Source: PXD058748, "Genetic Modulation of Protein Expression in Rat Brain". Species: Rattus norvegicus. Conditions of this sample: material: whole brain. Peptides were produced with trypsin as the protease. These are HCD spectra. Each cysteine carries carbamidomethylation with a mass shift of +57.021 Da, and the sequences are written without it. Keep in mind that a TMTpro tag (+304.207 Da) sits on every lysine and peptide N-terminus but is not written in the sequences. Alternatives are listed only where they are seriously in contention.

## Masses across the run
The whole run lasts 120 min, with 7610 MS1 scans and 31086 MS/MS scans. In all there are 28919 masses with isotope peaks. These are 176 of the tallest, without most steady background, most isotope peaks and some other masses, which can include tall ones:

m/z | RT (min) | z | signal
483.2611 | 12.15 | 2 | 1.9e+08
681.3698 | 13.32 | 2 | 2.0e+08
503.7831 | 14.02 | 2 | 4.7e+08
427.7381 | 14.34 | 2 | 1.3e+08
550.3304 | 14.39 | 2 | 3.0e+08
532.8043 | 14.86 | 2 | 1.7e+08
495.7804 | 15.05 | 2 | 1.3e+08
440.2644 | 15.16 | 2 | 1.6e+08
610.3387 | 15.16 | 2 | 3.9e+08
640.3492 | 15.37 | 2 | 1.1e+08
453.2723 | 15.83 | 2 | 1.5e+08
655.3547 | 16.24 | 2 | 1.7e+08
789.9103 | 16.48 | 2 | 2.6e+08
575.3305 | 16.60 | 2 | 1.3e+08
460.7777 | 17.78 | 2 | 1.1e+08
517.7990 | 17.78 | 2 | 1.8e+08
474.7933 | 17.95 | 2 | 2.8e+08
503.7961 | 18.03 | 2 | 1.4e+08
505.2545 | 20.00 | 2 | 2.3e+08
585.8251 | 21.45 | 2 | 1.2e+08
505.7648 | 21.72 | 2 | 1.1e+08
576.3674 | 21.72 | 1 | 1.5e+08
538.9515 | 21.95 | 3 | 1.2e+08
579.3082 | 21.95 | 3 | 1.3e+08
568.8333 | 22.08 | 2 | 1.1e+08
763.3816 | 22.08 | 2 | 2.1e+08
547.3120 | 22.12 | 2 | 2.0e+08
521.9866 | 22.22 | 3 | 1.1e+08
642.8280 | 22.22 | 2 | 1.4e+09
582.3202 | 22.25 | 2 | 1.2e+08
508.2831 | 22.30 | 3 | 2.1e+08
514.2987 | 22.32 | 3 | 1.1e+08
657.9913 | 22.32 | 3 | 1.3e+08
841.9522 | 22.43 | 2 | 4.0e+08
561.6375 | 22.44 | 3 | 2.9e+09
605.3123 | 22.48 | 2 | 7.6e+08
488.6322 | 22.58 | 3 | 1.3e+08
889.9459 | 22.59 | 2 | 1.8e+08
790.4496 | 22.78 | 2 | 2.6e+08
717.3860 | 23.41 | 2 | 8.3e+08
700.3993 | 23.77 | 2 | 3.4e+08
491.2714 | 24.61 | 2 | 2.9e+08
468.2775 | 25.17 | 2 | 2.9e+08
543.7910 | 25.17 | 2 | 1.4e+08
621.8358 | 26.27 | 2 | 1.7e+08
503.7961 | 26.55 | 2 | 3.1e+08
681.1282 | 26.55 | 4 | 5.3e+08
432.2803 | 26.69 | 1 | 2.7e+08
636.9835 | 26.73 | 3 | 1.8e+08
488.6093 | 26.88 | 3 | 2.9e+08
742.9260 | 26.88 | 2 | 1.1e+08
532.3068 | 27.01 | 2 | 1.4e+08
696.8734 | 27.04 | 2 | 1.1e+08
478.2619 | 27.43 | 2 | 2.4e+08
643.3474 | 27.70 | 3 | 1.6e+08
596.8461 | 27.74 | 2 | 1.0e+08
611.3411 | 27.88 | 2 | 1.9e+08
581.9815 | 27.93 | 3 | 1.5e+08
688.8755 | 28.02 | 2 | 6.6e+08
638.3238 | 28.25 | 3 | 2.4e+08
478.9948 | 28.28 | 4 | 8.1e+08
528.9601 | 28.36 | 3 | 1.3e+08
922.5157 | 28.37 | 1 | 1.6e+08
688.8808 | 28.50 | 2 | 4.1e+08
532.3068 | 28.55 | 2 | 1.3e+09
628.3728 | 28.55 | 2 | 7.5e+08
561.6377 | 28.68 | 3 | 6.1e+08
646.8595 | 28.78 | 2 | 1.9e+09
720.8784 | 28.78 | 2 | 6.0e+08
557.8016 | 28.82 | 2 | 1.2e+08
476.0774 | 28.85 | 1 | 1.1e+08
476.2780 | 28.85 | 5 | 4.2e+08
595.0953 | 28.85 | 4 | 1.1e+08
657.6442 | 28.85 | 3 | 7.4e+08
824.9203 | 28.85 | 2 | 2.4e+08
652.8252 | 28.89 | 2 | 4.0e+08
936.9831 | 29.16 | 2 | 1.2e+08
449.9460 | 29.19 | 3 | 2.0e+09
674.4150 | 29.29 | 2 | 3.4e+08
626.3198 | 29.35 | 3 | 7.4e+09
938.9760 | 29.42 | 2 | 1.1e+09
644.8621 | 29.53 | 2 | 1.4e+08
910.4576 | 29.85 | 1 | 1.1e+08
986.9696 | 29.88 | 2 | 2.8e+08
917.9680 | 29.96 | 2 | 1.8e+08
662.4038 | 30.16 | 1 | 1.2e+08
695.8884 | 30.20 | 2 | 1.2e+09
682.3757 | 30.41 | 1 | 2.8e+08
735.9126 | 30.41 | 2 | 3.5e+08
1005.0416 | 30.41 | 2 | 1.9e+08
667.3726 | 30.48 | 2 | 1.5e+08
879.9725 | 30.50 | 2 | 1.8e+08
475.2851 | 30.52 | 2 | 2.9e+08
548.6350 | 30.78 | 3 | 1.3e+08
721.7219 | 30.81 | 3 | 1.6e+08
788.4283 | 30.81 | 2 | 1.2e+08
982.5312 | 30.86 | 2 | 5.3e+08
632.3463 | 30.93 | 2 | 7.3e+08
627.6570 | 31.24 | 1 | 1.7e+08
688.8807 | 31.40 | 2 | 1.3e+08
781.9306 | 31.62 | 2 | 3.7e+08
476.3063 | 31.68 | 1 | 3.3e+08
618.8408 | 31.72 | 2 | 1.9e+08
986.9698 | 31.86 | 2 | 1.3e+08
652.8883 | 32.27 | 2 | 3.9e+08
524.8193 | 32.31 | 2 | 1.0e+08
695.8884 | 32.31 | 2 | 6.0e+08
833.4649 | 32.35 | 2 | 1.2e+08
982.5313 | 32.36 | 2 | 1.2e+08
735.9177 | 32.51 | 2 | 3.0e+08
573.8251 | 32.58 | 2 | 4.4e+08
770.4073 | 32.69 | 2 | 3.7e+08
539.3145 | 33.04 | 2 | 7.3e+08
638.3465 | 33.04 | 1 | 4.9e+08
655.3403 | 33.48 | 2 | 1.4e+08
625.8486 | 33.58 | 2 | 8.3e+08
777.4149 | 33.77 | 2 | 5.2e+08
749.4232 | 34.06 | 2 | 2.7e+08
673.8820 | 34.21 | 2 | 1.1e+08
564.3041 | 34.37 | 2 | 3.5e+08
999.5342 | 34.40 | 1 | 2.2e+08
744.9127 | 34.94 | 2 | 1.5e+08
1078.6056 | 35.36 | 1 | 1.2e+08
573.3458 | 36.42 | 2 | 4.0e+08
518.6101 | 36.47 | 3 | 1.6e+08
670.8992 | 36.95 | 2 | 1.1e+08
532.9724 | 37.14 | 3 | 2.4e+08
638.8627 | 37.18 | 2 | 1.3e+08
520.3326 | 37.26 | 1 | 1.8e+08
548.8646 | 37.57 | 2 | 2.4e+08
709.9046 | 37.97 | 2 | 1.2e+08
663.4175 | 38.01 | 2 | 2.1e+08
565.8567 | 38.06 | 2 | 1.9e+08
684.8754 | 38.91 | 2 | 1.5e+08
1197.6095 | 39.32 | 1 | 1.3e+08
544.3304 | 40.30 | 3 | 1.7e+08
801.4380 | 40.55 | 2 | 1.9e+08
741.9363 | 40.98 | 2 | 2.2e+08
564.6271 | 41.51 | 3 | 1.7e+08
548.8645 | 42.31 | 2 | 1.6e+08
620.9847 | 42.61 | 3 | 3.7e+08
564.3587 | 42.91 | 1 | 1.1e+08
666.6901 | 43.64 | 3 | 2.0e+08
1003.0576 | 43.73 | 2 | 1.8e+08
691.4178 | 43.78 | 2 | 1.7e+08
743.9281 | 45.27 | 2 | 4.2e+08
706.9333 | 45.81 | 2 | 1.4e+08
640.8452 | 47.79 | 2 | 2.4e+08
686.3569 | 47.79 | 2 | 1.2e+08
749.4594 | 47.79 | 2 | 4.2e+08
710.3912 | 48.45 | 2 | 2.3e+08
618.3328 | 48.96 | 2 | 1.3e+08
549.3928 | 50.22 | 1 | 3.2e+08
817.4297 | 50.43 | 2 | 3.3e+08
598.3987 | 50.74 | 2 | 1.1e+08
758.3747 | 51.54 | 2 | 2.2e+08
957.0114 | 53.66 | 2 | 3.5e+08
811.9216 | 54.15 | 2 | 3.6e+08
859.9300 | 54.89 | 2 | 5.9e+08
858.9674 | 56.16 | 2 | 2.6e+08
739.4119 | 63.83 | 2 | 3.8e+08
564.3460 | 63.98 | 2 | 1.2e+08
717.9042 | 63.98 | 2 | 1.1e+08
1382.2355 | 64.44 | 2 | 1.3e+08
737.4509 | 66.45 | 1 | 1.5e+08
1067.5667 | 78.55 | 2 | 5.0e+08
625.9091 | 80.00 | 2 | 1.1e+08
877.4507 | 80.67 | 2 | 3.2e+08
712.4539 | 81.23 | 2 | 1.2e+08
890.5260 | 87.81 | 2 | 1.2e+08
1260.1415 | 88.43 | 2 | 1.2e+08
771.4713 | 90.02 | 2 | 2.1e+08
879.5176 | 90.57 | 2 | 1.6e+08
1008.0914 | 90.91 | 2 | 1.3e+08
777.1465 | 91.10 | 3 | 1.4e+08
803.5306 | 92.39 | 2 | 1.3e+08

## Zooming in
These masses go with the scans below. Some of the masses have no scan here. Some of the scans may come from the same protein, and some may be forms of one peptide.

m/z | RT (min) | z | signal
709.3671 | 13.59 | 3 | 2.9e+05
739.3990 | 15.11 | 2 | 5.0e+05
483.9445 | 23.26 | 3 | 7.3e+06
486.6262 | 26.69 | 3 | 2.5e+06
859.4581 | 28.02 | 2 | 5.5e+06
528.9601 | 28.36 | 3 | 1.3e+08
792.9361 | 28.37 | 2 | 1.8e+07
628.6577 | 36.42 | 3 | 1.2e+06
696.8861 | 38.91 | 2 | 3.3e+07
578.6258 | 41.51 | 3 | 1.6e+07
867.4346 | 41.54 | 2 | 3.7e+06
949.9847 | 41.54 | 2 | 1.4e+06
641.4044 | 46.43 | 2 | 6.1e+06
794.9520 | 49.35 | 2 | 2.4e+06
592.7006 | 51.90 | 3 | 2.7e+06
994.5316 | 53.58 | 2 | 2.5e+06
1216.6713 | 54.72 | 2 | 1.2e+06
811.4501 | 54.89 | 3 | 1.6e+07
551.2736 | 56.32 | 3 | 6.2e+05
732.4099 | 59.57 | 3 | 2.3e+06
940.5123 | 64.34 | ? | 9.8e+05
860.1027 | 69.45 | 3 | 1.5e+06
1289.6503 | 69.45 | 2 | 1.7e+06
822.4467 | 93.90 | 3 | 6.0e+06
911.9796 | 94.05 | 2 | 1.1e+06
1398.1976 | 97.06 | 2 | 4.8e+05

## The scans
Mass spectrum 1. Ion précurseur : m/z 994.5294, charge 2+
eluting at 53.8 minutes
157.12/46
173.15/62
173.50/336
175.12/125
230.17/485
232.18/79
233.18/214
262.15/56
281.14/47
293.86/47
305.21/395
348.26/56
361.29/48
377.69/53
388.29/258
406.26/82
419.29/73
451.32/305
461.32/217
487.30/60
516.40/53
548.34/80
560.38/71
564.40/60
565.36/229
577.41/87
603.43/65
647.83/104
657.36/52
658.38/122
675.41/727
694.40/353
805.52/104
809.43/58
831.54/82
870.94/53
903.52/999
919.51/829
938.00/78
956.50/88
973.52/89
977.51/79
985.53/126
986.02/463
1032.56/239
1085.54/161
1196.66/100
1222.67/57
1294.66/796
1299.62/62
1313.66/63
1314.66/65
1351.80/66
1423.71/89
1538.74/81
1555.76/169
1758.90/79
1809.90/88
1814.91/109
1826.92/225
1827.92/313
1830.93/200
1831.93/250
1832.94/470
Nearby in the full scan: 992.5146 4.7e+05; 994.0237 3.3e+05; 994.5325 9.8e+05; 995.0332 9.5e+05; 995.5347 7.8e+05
Peak annotations: b5 (903.52), b8 (1294.66), b3 (675.41), parent-NH3²⁺ (986.02), intact tag (305.21), y3 (694.40), y1 (451.32), b6 (1032.56), y2 (565.36), b1 (461.32), y6 (1085.54), parent-H2O²⁺ (985.53), b3-NH3 (658.38), b8²⁺ (647.83), b9 (1423.71), y5 (956.50), y2-NH3 (548.34), b2 (560.38), y8 iso1 (1314.66), y8 (1313.66), y4 (809.43)
Candidates, best first: {"RVDIDEFDENK": "99%"}
Source protein: Actin-related protein 2/3 complex subunit 5-like protein (Arpc5l, A1L108)

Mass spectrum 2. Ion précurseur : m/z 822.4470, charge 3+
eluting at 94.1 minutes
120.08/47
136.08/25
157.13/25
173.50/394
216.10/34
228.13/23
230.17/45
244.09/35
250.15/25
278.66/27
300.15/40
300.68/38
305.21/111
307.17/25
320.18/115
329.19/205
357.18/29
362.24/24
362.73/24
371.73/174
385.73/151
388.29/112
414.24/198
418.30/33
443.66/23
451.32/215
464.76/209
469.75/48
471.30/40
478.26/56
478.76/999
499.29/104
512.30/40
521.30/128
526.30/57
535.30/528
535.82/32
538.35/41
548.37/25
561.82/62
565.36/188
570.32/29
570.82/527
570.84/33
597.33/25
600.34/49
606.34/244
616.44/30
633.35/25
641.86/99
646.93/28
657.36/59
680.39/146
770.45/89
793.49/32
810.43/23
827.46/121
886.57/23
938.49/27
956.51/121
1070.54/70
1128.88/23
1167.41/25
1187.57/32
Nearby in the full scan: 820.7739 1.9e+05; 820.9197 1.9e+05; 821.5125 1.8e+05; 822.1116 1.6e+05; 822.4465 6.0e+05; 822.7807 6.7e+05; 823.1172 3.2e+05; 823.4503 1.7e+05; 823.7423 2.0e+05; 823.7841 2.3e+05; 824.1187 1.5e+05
Peak annotations: b7²⁺ (478.76), b8²⁺ (535.30), b9²⁺ (570.82), b10²⁺ (606.34), y1 (451.32), b4²⁺ (329.19), b6²⁺ (414.24), y2 (565.36), b5²⁺ (385.73), y3 (680.39), b7 (956.51), b4-H2O²⁺ (320.18), intact tag (305.21), b2 (499.29), b11²⁺ (641.86), b5 (770.45), y6 (1070.54), b9-H2O²⁺ (561.82), b4 (657.36), b8-H2O²⁺ (526.30), b3 (600.34), b7-H2O²⁺ (469.75), Imm-F (120.08), a2 (471.30), int IGE (300.15), b3²⁺ (300.68), int NE (244.09), int NE-CO (216.10), int LNE (357.18), b2²⁺ (250.15), b10-H2O²⁺ (597.33), b1 (362.24), int LN (228.13), y4-NH3 (810.43)
Candidates, best first: {"GHTGIGELAAALNEFDNK": "99%"}
Source protein: Catenin alpha-2 (Ctnna2, A0ABK0LFY4)

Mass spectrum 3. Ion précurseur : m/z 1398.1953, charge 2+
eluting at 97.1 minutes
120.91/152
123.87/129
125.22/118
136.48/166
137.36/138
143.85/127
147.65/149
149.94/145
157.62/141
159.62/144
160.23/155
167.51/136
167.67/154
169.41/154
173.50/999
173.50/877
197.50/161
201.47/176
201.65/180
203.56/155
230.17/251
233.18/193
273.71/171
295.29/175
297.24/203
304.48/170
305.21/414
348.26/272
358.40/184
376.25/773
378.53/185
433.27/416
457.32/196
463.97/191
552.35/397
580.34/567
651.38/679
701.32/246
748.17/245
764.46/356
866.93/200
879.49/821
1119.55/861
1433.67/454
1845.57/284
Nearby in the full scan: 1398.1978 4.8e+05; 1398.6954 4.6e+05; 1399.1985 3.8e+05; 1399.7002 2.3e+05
Peak annotations: y9 (1119.55), b6 (879.49), b1 (376.25), b4 (651.38), b3 (580.34), b2 (433.27), intact tag (305.21), a3 (552.35), b5 (764.46), a1 (348.26), y5 (701.32)
Candidates, best first: {"AGFALDEGLANPTDAFTVFYSER": "90%"}
Source protein: Aminoacylase-1A (Acy1a, Q6AYS7) (or a close relative)

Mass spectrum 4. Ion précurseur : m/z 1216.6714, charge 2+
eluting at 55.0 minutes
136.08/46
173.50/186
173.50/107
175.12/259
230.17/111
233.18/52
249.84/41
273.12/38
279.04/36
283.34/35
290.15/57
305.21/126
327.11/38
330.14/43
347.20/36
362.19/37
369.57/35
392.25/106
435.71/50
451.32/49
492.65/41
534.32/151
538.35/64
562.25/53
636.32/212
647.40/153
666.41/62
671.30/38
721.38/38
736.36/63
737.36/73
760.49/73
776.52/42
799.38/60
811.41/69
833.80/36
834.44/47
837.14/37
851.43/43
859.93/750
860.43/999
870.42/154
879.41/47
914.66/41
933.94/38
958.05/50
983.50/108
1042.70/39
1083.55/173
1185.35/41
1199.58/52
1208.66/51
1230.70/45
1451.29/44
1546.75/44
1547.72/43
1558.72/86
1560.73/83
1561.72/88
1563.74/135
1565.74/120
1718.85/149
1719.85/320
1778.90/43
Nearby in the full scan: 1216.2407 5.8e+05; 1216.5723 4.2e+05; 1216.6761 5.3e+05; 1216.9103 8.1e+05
Peak annotations: b4 (647.40), b3 (534.32), intact tag (305.21), b1 (392.25), b5 (760.49), y2 (538.35), y3 (666.41), y1 (451.32), b13²⁺ (834.44), b9 (1230.70)
Candidates, best first: {"SAALLLQNDHNADVQSK": "90%"}
Source protein: Ankyrin 2 (Ank2, A0A0G2KAS9)

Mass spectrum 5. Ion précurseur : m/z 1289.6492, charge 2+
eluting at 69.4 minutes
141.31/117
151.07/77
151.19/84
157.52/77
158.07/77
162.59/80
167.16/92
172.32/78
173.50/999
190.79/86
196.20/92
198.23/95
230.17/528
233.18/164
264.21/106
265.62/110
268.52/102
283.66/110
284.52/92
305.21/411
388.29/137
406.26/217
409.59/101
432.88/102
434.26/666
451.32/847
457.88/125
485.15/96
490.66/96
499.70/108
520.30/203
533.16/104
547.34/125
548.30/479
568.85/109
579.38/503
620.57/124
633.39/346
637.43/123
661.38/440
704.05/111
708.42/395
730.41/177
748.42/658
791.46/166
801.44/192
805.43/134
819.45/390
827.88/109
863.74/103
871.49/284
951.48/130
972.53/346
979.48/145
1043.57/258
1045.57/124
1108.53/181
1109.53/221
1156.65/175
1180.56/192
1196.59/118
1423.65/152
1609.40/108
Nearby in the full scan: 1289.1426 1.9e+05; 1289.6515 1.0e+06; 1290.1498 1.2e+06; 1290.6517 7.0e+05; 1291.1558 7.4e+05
Peak annotations: y1 (451.32), b1 (434.26), b4 (748.42), y2 (579.38), b2 (548.30), b3 (661.38), intact tag (305.21), y3 (708.42), b5 (819.45), y5 (972.53), a3 (633.39), y4 (871.49), y6 (1043.57), b7 iso1 (1109.53), a1 (406.26), a2 (520.30), b5-H2O (801.44), b7 (1108.53), b4-H2O (730.41), y7 (1156.65), a5 (791.46), b6 (979.48), a6 (951.48)
Candidates, best first: {"ENLSACEAQDLATYEQK": "99%"}
Source protein: Small ribosomal subunit protein mS27 (Mrps27, D4A3E8)

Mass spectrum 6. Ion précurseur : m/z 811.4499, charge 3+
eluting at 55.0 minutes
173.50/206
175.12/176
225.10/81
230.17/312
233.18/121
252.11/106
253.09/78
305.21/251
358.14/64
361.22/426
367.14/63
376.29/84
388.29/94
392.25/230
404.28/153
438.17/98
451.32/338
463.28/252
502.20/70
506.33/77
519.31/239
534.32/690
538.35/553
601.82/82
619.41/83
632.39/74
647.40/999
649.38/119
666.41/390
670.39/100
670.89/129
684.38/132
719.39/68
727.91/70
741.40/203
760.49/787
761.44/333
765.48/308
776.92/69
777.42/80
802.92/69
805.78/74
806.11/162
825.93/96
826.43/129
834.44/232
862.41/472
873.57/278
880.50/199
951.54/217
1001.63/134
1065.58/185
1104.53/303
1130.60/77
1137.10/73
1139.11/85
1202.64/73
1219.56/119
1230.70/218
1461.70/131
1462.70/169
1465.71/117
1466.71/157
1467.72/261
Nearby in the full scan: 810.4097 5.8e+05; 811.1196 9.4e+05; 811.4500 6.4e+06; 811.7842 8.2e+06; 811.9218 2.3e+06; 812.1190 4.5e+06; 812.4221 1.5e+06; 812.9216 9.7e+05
Same neutral mass as scan 4, in a different charge state and at about the same time. The peaks in common include scan 4's b3, b4, b5, b9, b13²⁺, y1, y2 and y3.
Peak annotations: b4 (647.40), b5 (760.49), b3 (534.32), y2 (538.35), y3 (666.41), y1 (451.32), y4 (765.48), b6 (873.57), b2 (463.28), intact tag (305.21), b13²⁺ (834.44), b1 (392.25), b9 (1230.70), y6 (951.54), b11²⁺ (741.40), y5 (880.50), y7 (1065.58), parent-NH3³⁺ iso1 (806.11), b7 (1001.63), b10²⁺ (684.38), b13-NH3²⁺ iso1 (826.43), y3-NH3 (649.38), int HN (252.11), int DHNA (438.17), b13-NH3²⁺ (825.93), a4 (619.41), y8²⁺ (601.82), int DH-CO (225.10), b12²⁺ iso1 (777.42), int DH (253.09), a3 (506.33), parent-NH3³⁺ (805.78), y8 (1202.64), b12²⁺ (776.92), int QND (358.14), int NDH (367.14)
Candidates, best first: {"SAALLLQNDHNADVQSK": "99%"}
Source protein: Ankyrin 2 (Ank2, A0A0G2KAS9)

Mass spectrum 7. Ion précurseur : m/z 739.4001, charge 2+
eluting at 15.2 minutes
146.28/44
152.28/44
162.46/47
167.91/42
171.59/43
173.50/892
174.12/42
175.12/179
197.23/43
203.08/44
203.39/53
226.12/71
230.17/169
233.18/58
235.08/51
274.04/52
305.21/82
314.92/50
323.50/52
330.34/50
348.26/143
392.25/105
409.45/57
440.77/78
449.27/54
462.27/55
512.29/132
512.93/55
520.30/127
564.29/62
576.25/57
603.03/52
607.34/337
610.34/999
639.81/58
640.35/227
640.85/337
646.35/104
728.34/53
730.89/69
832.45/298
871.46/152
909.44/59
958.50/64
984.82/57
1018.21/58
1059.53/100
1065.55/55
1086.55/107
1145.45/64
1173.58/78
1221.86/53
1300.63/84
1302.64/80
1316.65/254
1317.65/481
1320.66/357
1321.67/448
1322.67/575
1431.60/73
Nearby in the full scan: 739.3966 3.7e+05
Peak annotations: b4 (607.34), b6 (832.45), y1 (175.12), y8 (871.46), b3 (520.30), y11 (1086.55), b1 (392.25), y6 (646.35), intact tag (305.21), parent-NH3²⁺ (730.89), y9 (958.50), y4 (462.27), b2 (449.27)
Candidates, best first: {"SGASPQPSVSTR": "99%"}
Source protein: Similar to human chromosome 1 open reading frame 122 (C5h1orf122, A0ABK0LUK5)

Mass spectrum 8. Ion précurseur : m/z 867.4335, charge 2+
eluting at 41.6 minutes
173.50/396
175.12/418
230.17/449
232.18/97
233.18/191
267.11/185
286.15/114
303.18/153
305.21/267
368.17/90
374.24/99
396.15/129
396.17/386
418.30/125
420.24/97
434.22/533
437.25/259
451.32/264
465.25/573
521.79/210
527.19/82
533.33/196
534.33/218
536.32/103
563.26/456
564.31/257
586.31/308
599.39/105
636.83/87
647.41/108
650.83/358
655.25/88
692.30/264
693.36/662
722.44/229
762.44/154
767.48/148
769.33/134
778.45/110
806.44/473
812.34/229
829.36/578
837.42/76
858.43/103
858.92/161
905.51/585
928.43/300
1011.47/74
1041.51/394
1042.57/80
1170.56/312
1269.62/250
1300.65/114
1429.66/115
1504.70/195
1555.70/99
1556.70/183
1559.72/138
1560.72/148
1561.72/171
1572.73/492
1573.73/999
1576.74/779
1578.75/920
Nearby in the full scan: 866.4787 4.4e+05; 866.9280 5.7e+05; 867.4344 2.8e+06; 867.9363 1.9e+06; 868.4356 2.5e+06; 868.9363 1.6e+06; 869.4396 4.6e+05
Peak annotations: b3 (693.36), b5 (905.51), y6 (829.36), b1 (465.25), y3 (434.22), b4 (806.44), y4 (563.26), y1 (175.12), y8 (1041.51), b8²⁺ (650.83), y9 (1170.56), b7²⁺ (586.31), y7 (928.43), intact tag (305.21), y5 (692.30), a1 (437.25), b2 (564.31), y10 (1269.62), y6-NH3 (812.34), b6²⁺ (521.79), int HE (267.11), parent-NH3²⁺ (858.92), y2 (303.18), int HEE (396.15), y2-NH3 (286.15), b8 (1300.65), a4 (778.45), a2 (536.32), parent-H2O²⁺ (858.43), int HEEM (527.19), b6 (1042.57)
Candidates, best first: {"CVELVHEEMQR": "99%"}
Source protein: Dynamin-1-like protein (Dnm1l, O35303)

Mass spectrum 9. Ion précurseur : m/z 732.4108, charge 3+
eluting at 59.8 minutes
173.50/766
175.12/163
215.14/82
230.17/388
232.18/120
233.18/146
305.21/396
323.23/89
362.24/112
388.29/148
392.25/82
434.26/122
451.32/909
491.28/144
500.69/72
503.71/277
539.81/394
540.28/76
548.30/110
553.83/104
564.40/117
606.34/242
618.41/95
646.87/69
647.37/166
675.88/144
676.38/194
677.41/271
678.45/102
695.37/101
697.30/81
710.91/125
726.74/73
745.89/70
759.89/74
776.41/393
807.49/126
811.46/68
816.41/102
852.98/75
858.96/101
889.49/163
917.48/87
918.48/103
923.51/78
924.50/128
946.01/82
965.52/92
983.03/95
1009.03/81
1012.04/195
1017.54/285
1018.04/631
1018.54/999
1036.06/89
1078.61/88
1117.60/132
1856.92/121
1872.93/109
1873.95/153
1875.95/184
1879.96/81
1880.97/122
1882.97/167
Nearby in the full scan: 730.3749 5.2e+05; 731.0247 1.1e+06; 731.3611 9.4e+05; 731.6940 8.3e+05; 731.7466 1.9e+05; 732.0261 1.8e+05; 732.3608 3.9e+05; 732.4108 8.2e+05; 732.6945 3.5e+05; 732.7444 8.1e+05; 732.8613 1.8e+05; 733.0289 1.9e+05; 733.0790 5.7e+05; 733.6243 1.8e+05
Peak annotations: y1 (451.32), intact tag (305.21), y6²⁺ (539.81), b5 (776.41), b4 (647.37), b6 (889.49), b2 (491.28), b8 (1117.60), y4 (807.49), y2 (564.40), b1 (362.24), b3 (548.30), b12²⁺ (816.41), y3 (678.45), y6 (1078.61), y12²⁺ (852.98)
Candidates, best first: {"GEGVEILDRDENIK": "99%"}
Source protein: PPFIA binding protein 1 (Ppfibp1, A0A8I6ATF2)

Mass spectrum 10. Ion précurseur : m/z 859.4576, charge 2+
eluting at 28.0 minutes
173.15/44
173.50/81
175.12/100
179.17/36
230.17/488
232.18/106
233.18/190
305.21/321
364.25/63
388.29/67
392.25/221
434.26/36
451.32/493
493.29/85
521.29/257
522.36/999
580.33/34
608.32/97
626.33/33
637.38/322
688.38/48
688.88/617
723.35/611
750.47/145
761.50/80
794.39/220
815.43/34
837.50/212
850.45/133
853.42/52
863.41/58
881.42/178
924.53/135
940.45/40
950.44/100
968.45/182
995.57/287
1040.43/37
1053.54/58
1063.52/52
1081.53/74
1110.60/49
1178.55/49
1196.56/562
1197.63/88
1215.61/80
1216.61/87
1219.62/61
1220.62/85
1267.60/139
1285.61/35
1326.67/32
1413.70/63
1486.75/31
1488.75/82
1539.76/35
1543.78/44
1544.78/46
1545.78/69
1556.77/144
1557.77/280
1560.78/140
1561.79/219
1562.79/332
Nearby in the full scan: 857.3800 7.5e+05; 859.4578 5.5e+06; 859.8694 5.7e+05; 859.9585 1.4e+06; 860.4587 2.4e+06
Peak annotations: y2 (522.36), b4 (723.35), b9 (1196.56), y1 (451.32), y3 (637.38), intact tag (305.21), y7 (995.57), b2 (521.29), b1 (392.25), b5 (794.39), y5 (837.50), b7 (968.45), b6 (881.42), y4 (750.47), b10 (1267.60), y6 (924.53), parent-H2O²⁺ (850.45), b7-H2O (950.44), b3 (608.32), y9 (1197.63), a2 (493.29), b8 (1081.53), a1 (364.25), b6-H2O (863.41), a8 (1053.54), a6 (853.42), b8-H2O (1063.52), y8 (1110.60), b9-H2O (1178.55), a7 (940.45), a3 (580.33), y10 (1326.67)
Candidates, best first: {"SESDASSLDAK": "99%"}
Source protein: Ankyrin 2 (Ank2, A0A0G2KAS9)

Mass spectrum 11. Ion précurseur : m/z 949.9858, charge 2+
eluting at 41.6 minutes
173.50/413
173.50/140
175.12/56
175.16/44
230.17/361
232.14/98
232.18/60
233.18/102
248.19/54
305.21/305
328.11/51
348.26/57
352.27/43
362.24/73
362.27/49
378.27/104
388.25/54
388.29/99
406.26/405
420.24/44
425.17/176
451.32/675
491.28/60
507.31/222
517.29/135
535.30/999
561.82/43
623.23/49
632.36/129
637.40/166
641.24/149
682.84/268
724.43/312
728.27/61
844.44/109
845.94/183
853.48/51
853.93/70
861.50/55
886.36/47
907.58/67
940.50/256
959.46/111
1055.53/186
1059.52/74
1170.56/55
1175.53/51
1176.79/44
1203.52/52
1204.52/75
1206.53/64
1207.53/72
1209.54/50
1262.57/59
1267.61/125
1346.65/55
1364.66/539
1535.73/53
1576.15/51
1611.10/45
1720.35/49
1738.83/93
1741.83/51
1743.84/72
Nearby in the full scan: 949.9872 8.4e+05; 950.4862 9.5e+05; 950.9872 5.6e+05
Peak annotations: b2 (535.30), y1 (451.32), y9 (1364.66), b1 (406.26), y3 (724.43), intact tag (305.21), y9²⁺ (682.84), y5 (940.50), a2 (507.31), y6 (1055.53), int PPDD (425.17), y2 (637.40), int PPDDSE (641.24), b2-H2O (517.29), b3 (632.36), y8 (1267.61), b6 (959.46), b5 (844.44), a1 (378.27), b9 (1262.57), y9-H2O (1346.65), y7 (1170.56), b8 (1175.53), int PDD (328.11), y4 (853.48)
Candidates, best first: {"TEPPDDSESWK": "99%"}
Source protein: Nuclear receptor coactivator 7 (Ncoa7, F1LWN1)

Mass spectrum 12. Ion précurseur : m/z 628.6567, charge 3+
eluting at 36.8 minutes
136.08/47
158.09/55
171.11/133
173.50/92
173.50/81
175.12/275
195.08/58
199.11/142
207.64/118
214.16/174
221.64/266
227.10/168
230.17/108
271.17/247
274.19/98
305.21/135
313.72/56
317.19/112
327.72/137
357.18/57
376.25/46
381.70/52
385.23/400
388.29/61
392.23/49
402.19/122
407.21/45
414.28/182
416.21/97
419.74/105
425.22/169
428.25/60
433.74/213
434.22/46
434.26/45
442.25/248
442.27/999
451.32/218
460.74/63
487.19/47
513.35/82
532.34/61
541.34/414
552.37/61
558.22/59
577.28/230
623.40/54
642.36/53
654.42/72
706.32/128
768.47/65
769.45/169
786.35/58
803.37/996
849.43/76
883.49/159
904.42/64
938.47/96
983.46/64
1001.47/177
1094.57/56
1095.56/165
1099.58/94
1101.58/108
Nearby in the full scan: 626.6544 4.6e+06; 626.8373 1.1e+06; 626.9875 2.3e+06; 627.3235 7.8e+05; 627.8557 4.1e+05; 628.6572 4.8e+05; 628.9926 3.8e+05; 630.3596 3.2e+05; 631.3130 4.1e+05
Peak annotations: b1 (442.27), y7 (803.37), b2 (541.34), b4²⁺ (385.23), y1 (175.12), b1²⁺ (221.64), b5²⁺ (442.25), b2²⁺ (271.17), y5 (577.28), b5-NH3²⁺ (433.74), a1 (414.28), y9 (1001.47), b4 (769.45), int PE (227.10), b5 (883.49), int PT (199.11), b3²⁺ (327.72), intact tag (305.21), int PT-CO (171.11), y6 (706.32), y7²⁺ (402.19), y3 (317.19), a2 (513.35), b3 (654.42), y8 (904.42), y9-H2O (983.46), int PEMEA (558.22), y7-NH3 (786.35), y1-NH3 (158.09), int PEME (487.19)
Candidates, best first: {"HVLDNPTPEMEAAR": "99%"}
Source protein: SLAIN motif family, member 1 (Slain1, A0A8I5ZRS3)

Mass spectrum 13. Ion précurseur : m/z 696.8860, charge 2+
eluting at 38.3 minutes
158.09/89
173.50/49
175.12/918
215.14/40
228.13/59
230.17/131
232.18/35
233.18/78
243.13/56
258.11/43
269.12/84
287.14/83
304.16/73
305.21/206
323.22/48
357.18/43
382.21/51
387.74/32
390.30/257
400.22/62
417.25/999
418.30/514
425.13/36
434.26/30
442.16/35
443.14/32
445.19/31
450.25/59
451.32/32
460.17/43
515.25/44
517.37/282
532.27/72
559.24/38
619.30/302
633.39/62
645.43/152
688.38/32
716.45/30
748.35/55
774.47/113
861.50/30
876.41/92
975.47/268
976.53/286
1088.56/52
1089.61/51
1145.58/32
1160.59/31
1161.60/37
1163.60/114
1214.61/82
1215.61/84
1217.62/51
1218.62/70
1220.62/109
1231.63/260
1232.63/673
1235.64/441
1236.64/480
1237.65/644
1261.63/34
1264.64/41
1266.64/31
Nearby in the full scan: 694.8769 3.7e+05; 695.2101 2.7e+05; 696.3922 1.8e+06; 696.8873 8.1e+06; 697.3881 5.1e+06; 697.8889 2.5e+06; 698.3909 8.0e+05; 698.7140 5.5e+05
Peak annotations: y3 (417.25), y1 (175.12), b1 (418.30), y5 (619.30), b6 (976.53), b2 (517.37), y8 (975.47), a1 (390.30), intact tag (305.21), b3 (645.43), b4 (774.47), y7 (876.41), y1-NH3 (158.09), y2-NH3 (287.14), y2 (304.16), y4 (532.27), y3-NH3 (400.22), int VQ (228.13), int LE (243.13), y6 (748.35), b7 (1089.61), y4-NH3 (515.25), int VQE (357.18), int QE (258.11), int QESD (460.17), int LE-CO (215.14), parent-NH3²⁺ (688.38), int ESDL (445.19), b5 (861.50)
Candidates, best first: {"IVQESDLER": "99%"}
Source protein: Alpha-1,3/1,6-mannosyltransferase ALG2 (Alg2, A6KJG8)

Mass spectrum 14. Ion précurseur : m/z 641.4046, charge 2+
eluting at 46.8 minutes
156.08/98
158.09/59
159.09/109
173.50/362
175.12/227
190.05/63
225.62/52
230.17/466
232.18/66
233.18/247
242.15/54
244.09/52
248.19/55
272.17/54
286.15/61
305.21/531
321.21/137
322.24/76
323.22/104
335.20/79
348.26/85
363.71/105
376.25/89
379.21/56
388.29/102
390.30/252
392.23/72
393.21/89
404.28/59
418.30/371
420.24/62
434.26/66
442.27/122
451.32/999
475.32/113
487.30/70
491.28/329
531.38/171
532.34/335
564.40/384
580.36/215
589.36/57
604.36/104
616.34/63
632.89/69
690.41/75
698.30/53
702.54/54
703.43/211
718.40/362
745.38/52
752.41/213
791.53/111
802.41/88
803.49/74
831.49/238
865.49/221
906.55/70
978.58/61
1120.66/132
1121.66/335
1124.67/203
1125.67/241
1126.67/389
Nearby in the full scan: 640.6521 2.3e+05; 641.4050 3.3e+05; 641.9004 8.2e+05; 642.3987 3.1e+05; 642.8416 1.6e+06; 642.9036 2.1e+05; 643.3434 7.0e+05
Peak annotations: no assignments
Candidates, best first: not identified

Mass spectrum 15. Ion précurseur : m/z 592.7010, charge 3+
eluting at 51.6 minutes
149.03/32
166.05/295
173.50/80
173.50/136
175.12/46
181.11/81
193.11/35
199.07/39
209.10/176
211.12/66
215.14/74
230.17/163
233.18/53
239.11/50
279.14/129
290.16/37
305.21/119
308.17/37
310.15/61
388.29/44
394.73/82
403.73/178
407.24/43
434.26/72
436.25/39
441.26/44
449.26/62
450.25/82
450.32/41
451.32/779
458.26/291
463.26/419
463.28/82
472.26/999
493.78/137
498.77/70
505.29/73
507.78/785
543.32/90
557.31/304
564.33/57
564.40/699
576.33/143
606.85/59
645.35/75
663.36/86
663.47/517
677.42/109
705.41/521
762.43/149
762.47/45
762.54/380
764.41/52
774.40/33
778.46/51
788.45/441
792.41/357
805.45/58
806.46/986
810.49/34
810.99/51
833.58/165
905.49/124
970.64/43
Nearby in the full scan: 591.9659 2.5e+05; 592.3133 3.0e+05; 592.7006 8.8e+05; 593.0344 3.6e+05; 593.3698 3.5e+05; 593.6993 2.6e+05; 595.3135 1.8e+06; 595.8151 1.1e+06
Peak annotations: b6²⁺ (472.26), b5 (806.46), b7²⁺ (507.78), y1 (451.32), y2 (564.40), b4 (705.41), y3 (663.47), b5-H2O (788.45), b6-H2O²⁺ (463.26), y4 (762.54), b8²⁺ (557.31), int HA (209.10), y5 (833.58), intact tag (305.21), a4 (677.42), b2 (463.28), int HA-CO (181.11), int IT (215.14), b7-H2O²⁺ (498.77), int TH-CO (211.12), int THA (310.15), b9²⁺ (606.85), a3 (564.33), a5 (778.46), int TH (239.11), y6 (970.64), int HAVV (407.24), int HAV (308.17)
Candidates, best first: {"GTEITHAVVIK": "99%"}
Source protein: Eukaryotic translation initiation factor 3 subunit C (Eif3c, B5DFC8)

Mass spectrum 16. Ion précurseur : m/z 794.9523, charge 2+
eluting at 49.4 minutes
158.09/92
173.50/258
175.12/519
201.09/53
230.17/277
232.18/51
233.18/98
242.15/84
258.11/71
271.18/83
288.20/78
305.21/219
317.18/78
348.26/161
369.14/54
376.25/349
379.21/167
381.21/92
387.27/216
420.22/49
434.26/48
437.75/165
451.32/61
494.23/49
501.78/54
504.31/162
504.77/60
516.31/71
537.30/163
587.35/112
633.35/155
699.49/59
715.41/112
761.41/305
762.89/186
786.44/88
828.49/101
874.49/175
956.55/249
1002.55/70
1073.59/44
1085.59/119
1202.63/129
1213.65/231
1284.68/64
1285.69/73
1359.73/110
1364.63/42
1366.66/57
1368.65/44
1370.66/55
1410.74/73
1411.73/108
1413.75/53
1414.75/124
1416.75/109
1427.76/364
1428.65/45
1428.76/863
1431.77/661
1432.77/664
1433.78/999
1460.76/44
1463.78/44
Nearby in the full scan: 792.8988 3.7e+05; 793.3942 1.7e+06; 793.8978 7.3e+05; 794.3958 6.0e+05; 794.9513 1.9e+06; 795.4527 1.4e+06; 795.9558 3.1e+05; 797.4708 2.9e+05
Peak annotations: y1 (175.12), b1 (376.25), b4 (761.41), y8 (956.55), y10 (1213.65), intact tag (305.21), y3 (387.27), b5 (874.49), b2 (504.31), a1 (348.26), b3 (633.35), b8 (1202.63), y9 (1085.59), y6 (715.41), y5 (587.35), y7 (828.49), y1-NH3 (158.09), parent-NH3²⁺ (786.44), y2-NH3 (271.18), y2 (288.20), b9-NH3 iso1 (1285.69), y4 (516.31), b6 (1002.55), b9-NH3 (1284.68), b7 (1073.59)
Candidates, best first: {"AQEQLQAEVLR": "99%"}
Source protein: Janus kinase and microtubule interacting protein 2 (Jakmip2, A0A0G2JT21)

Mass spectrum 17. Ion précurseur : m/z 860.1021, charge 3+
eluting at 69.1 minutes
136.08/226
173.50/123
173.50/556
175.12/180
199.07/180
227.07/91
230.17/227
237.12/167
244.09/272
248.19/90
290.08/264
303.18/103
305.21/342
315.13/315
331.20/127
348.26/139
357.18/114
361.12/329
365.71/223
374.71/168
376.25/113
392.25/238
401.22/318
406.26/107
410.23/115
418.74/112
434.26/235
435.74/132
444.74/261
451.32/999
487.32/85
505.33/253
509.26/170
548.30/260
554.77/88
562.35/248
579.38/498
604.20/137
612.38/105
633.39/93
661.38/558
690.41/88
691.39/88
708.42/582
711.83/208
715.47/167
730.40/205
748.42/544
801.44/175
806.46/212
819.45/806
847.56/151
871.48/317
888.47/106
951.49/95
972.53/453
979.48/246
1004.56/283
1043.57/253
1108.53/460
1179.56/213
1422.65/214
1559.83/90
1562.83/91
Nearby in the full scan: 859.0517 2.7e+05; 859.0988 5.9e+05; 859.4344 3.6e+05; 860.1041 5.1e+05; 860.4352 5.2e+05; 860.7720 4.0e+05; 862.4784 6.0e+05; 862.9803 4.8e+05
The same neutral mass as scan 5, in a different charge state and at about the same time. Recurring here: that scan's b6, b7, y1, y2, y3, y4, y5 and y6.
Peak annotations: y1 (451.32), b5 (819.45), y3 (708.42), b3 (661.38), b4 (748.42), y2 (579.38), b7 (1108.53), y5 (972.53), intact tag (305.21), int ACE (361.12), y4 (871.48), int AQD (315.13), int QD (244.09), int CE (290.08), b2 (548.30), y6 (1043.57), y2-NH3 (562.35), b6 (979.48), b1 (434.26), Imm-Y (136.08), b10 (1422.65), b8 (1179.56), b4-H2O (730.40), b5-H2O (801.44), int QDL (357.18), a1 (406.26), a6 (951.49), a3 (633.39), y3-NH3 (691.39), y3-H2O (690.41)
Candidates, best first: {"ENLSACEAQDLATYEQK": "99%"}
Source protein: Small ribosomal subunit protein mS27 (Mrps27, D4A3E8)

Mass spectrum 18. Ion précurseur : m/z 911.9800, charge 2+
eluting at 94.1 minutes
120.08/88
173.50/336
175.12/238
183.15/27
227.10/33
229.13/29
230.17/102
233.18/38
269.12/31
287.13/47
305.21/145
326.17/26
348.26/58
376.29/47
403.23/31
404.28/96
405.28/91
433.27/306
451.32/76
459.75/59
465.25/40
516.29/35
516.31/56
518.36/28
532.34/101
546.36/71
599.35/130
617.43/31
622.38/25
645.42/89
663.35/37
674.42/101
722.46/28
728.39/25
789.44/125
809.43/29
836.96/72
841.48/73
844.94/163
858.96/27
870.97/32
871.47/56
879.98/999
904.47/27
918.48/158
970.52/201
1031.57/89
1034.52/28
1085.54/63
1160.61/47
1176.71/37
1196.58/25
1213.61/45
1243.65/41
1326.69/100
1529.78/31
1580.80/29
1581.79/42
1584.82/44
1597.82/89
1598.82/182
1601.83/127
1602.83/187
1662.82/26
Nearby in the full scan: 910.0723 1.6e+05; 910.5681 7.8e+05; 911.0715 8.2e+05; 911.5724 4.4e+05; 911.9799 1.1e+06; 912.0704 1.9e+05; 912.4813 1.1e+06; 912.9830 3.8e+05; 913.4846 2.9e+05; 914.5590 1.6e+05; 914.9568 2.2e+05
Peak annotations: parent-CH4SO²⁺ (879.98), b1 (433.27), y1 (175.12), y8-CH4SO (970.52), b5 (918.48), intact tag (305.21), y5-CH4SO (599.35), b4 (789.44), b3 (674.42), y11-CH4SO (1326.69), a1 (405.28), b6 (1031.57), y7-CH4SO (841.48), b2 (546.36), y9-CH4SO (1085.54), y4 (516.31), y2-NH3 (287.13), b7 (1160.61), y10-CH4SO (1213.61), b8-CH4SO (1243.65), y5 (663.35), y3 (403.23), y8 (1034.52), a2 (518.36), y6-CH4SO (728.39)
Candidates, best first: {"QLQDELEM(+15.99)LVER": "99%"}
Source protein: 26S proteasome non-ATPase regulatory subunit 2 (Psmd2, Q4FZT9)

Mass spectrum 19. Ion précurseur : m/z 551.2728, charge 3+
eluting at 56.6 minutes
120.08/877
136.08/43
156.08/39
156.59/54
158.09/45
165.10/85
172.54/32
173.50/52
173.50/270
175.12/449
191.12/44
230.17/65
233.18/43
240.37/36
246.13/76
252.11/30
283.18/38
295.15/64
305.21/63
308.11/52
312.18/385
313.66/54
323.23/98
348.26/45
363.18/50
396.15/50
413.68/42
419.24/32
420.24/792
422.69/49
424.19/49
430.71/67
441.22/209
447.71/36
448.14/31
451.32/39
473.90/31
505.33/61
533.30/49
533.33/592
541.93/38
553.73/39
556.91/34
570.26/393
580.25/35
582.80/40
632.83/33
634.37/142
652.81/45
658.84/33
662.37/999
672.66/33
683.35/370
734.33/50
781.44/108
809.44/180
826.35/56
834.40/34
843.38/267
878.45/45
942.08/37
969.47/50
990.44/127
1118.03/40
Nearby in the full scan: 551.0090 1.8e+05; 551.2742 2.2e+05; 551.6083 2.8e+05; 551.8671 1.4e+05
Peak annotations: b3 (662.37), Imm-F (120.08), b1 (420.24), b2 (533.33), y1 (175.12), y4 (570.26), y2 (312.18), y5 (683.35), y6 (843.38), y3 (441.22), b4 (809.44), a3 (634.37), y7 (990.44), a4 (781.44), y2-NH3 (295.15), intact tag (305.21), a2 (505.33), y6-NH3 (826.35), y2²⁺ (156.59), int FC (308.11), int EEH (396.15), b5 (969.47), y3-NH3 (424.19), y1-NH3 (158.09), y6-NH3²⁺ (413.68)
Candidates, best first: {"DLEFCLEEHR": "99%"}
Source protein: PPFIA binding protein 1 (Ppfibp1, A0A8I6ATF2)

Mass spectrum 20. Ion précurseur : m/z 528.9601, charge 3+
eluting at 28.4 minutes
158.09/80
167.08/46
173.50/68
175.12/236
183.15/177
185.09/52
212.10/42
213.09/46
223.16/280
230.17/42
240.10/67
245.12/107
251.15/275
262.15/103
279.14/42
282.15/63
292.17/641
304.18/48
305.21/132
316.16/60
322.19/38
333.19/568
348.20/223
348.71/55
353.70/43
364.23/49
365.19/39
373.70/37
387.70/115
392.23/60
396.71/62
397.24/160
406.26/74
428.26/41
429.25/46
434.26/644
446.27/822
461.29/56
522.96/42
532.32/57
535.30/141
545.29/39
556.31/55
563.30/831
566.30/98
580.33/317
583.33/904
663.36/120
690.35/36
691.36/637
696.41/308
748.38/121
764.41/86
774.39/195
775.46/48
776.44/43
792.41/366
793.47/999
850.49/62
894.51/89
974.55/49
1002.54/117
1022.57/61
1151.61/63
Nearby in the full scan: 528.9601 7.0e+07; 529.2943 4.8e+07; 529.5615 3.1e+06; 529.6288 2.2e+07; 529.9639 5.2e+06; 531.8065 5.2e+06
Peak annotations: y7 (793.47), y5 (583.33), b2 (563.30), y4 (446.27), b1 (434.26), y5²⁺ (292.17), b3 (691.36), y3 (333.19), b4 (792.41), y6 (696.41), int LH-CO (223.16), int LH (251.15), y1 (175.12), int PLH (348.20), b4-H2O (774.39), y7²⁺ (397.24), a2 (535.30), intact tag (305.21), a3 (663.36), b6 (1002.54), y2-NH3 (245.12), y2 (262.15), y5-NH3 (566.30), y8 (894.51), a4 (764.41), y1-NH3 (158.09), a1 (406.26), y10 (1151.61), y9 (1022.57), y3-NH3 (316.16), int PLHIA (532.32), int PLHI (461.29), y6²⁺ (348.71), int LHI (364.23), a6 (974.55), y7-H2O (775.46), y4-NH3 (429.25), y7-NH3 (776.44), parent-H2O³⁺ (522.96), y4-H2O (428.26), b2-H2O (545.29), int HIA (322.19)
Candidates, best first: {"EEQTPLHIASR": "99%"}
Source protein: Ankyrin 2 (Ank2, A0A0G2KAS9)

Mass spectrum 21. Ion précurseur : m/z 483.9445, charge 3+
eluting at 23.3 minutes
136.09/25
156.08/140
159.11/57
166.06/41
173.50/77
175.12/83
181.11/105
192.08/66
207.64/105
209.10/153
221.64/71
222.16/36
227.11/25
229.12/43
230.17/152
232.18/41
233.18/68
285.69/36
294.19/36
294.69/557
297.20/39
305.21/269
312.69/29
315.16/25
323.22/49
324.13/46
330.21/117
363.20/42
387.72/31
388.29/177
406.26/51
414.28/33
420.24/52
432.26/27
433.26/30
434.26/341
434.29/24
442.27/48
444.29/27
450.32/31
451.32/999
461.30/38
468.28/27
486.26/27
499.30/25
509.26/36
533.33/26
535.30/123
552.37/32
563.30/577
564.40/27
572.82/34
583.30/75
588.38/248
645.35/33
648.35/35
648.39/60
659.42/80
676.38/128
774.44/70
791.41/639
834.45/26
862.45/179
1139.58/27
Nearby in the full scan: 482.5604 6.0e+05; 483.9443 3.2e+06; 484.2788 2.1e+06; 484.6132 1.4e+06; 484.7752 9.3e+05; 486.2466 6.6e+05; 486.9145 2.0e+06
Peak annotations: y1 (451.32), b4 (791.41), b2 (563.30), y2²⁺ (294.69), b1 (434.26), intact tag (305.21), y2 (588.38), b5 (862.45), int AH (209.10), b3 (676.38), a2 (535.30), y3²⁺ (330.21), int AH-CO (181.11), y3 (659.42), y4 (774.44), a3 (648.39), a1 (406.26), int DAH (324.13), int ID (229.12), y4²⁺ (387.72), a5 (834.45), y1-NH3 (434.29)
Candidates, best first: {"EEIDAHK": "99%"}
Source protein: Spectrin beta chain (LOC314251, A6HCB4)

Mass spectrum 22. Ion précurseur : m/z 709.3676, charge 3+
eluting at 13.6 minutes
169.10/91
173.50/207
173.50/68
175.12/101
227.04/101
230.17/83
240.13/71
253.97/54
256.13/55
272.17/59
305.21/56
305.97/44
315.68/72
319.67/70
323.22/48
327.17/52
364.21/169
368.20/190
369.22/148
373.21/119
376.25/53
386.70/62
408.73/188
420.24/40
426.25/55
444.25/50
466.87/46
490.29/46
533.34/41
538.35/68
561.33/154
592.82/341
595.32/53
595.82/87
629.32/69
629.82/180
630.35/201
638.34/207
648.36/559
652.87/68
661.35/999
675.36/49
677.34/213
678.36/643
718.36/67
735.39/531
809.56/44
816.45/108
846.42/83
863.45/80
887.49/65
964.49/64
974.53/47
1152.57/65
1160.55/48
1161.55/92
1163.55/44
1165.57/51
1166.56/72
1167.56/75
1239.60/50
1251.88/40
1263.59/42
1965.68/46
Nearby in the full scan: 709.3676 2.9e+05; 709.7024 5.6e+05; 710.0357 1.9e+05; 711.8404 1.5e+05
Peak annotations: b5 (648.36), y6 (735.39), y5 (638.34), b5-H2O (630.35), y6²⁺ (368.20), b4 (561.33), b7 (816.45), y1 (175.12), y7-NH3 (846.42), y7 (863.45), int PAA (240.13), y5²⁺ (319.67), y6-NH3 (718.36), y10 (1152.57), b8 (887.49), y8 (964.49), intact tag (305.21), int ASP (256.13), b1 (376.25), int TQP (327.17), y11 (1239.60), b9 (974.53), b3 (490.29), a4 (533.34)
Candidates, best first: {"AGGASPAASSTTQPPTQHR": "99%"}
Source protein: Interferon regulatory factor 2 binding protein 1 (Irf2bp1, D4AAZ8)

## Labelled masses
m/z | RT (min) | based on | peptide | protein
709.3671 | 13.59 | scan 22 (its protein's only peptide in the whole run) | AGGASPAASSTTQPPTQHR | Irf2bp1 (rests on one peptide)
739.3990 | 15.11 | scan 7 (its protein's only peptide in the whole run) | SGASPQPSVSTR | C5h1orf122 (rests on one peptide)
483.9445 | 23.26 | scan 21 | EEIDAHK | Spectrin beta chain (A6HCB4)
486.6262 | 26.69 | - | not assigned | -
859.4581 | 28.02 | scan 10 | SESDASSLDAK | Ank2
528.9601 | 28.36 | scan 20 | EEQTPLHIASR | Ank2
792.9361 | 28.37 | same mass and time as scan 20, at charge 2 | EEQTPLHIASR | Ank2
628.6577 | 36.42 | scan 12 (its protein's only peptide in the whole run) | HVLDNPTPEMEAAR | Slain1 (rests on one peptide)
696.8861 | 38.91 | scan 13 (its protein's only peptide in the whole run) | IVQESDLER | Alg2 (rests on one peptide)
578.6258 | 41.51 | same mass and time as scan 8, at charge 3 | CVELVHEEMQR | Dnm1l
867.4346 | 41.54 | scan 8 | CVELVHEEMQR | Dnm1l
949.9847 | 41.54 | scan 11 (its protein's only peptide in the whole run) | TEPPDDSESWK | Ncoa7 (rests on one peptide)
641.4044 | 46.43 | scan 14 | not assigned | -
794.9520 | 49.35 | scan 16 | AQEQLQAEVLR | Jakmip2
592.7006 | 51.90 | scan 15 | GTEITHAVVIK | Eif3c
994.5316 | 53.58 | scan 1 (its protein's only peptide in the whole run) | RVDIDEFDENK | Arpc5l (rests on one peptide)
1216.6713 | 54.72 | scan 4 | SAALLLQNDHNADVQSK | Ank2
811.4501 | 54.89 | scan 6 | SAALLLQNDHNADVQSK | Ank2
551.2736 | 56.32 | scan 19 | DLEFCLEEHR | Ppfibp1
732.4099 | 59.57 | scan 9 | GEGVEILDRDENIK | Ppfibp1
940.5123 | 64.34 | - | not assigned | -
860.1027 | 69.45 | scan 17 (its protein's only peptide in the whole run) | ENLSACEAQDLATYEQK | Mrps27 (rests on one peptide)
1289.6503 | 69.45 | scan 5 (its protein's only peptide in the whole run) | ENLSACEAQDLATYEQK | Mrps27 (rests on one peptide)
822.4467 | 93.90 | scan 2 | GHTGIGELAAALNEFDNK | Ctnna2
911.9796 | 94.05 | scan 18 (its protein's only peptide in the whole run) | QLQDELEM(+15.99)LVER | Psmd2 (rests on one peptide)
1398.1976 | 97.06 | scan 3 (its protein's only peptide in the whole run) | AGFALDEGLANPTDAFTVFYSER | Acy1a (or a close relative) (rests on one peptide)

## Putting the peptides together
- Scans 4, 6, 10 and 20: 3 peptides of Ankyrin 2 (Ank2, A0A0G2KAS9). These scans cover residues 222-238, 511-521 and 3397-3407 of its 4013 residues.
- Scans 9 and 19: 2 peptides of PPFIA binding protein 1 (Ppfibp1, A0A8I6ATF2). These scans cover residues 136-145 and 293-306 of its 1022 residues.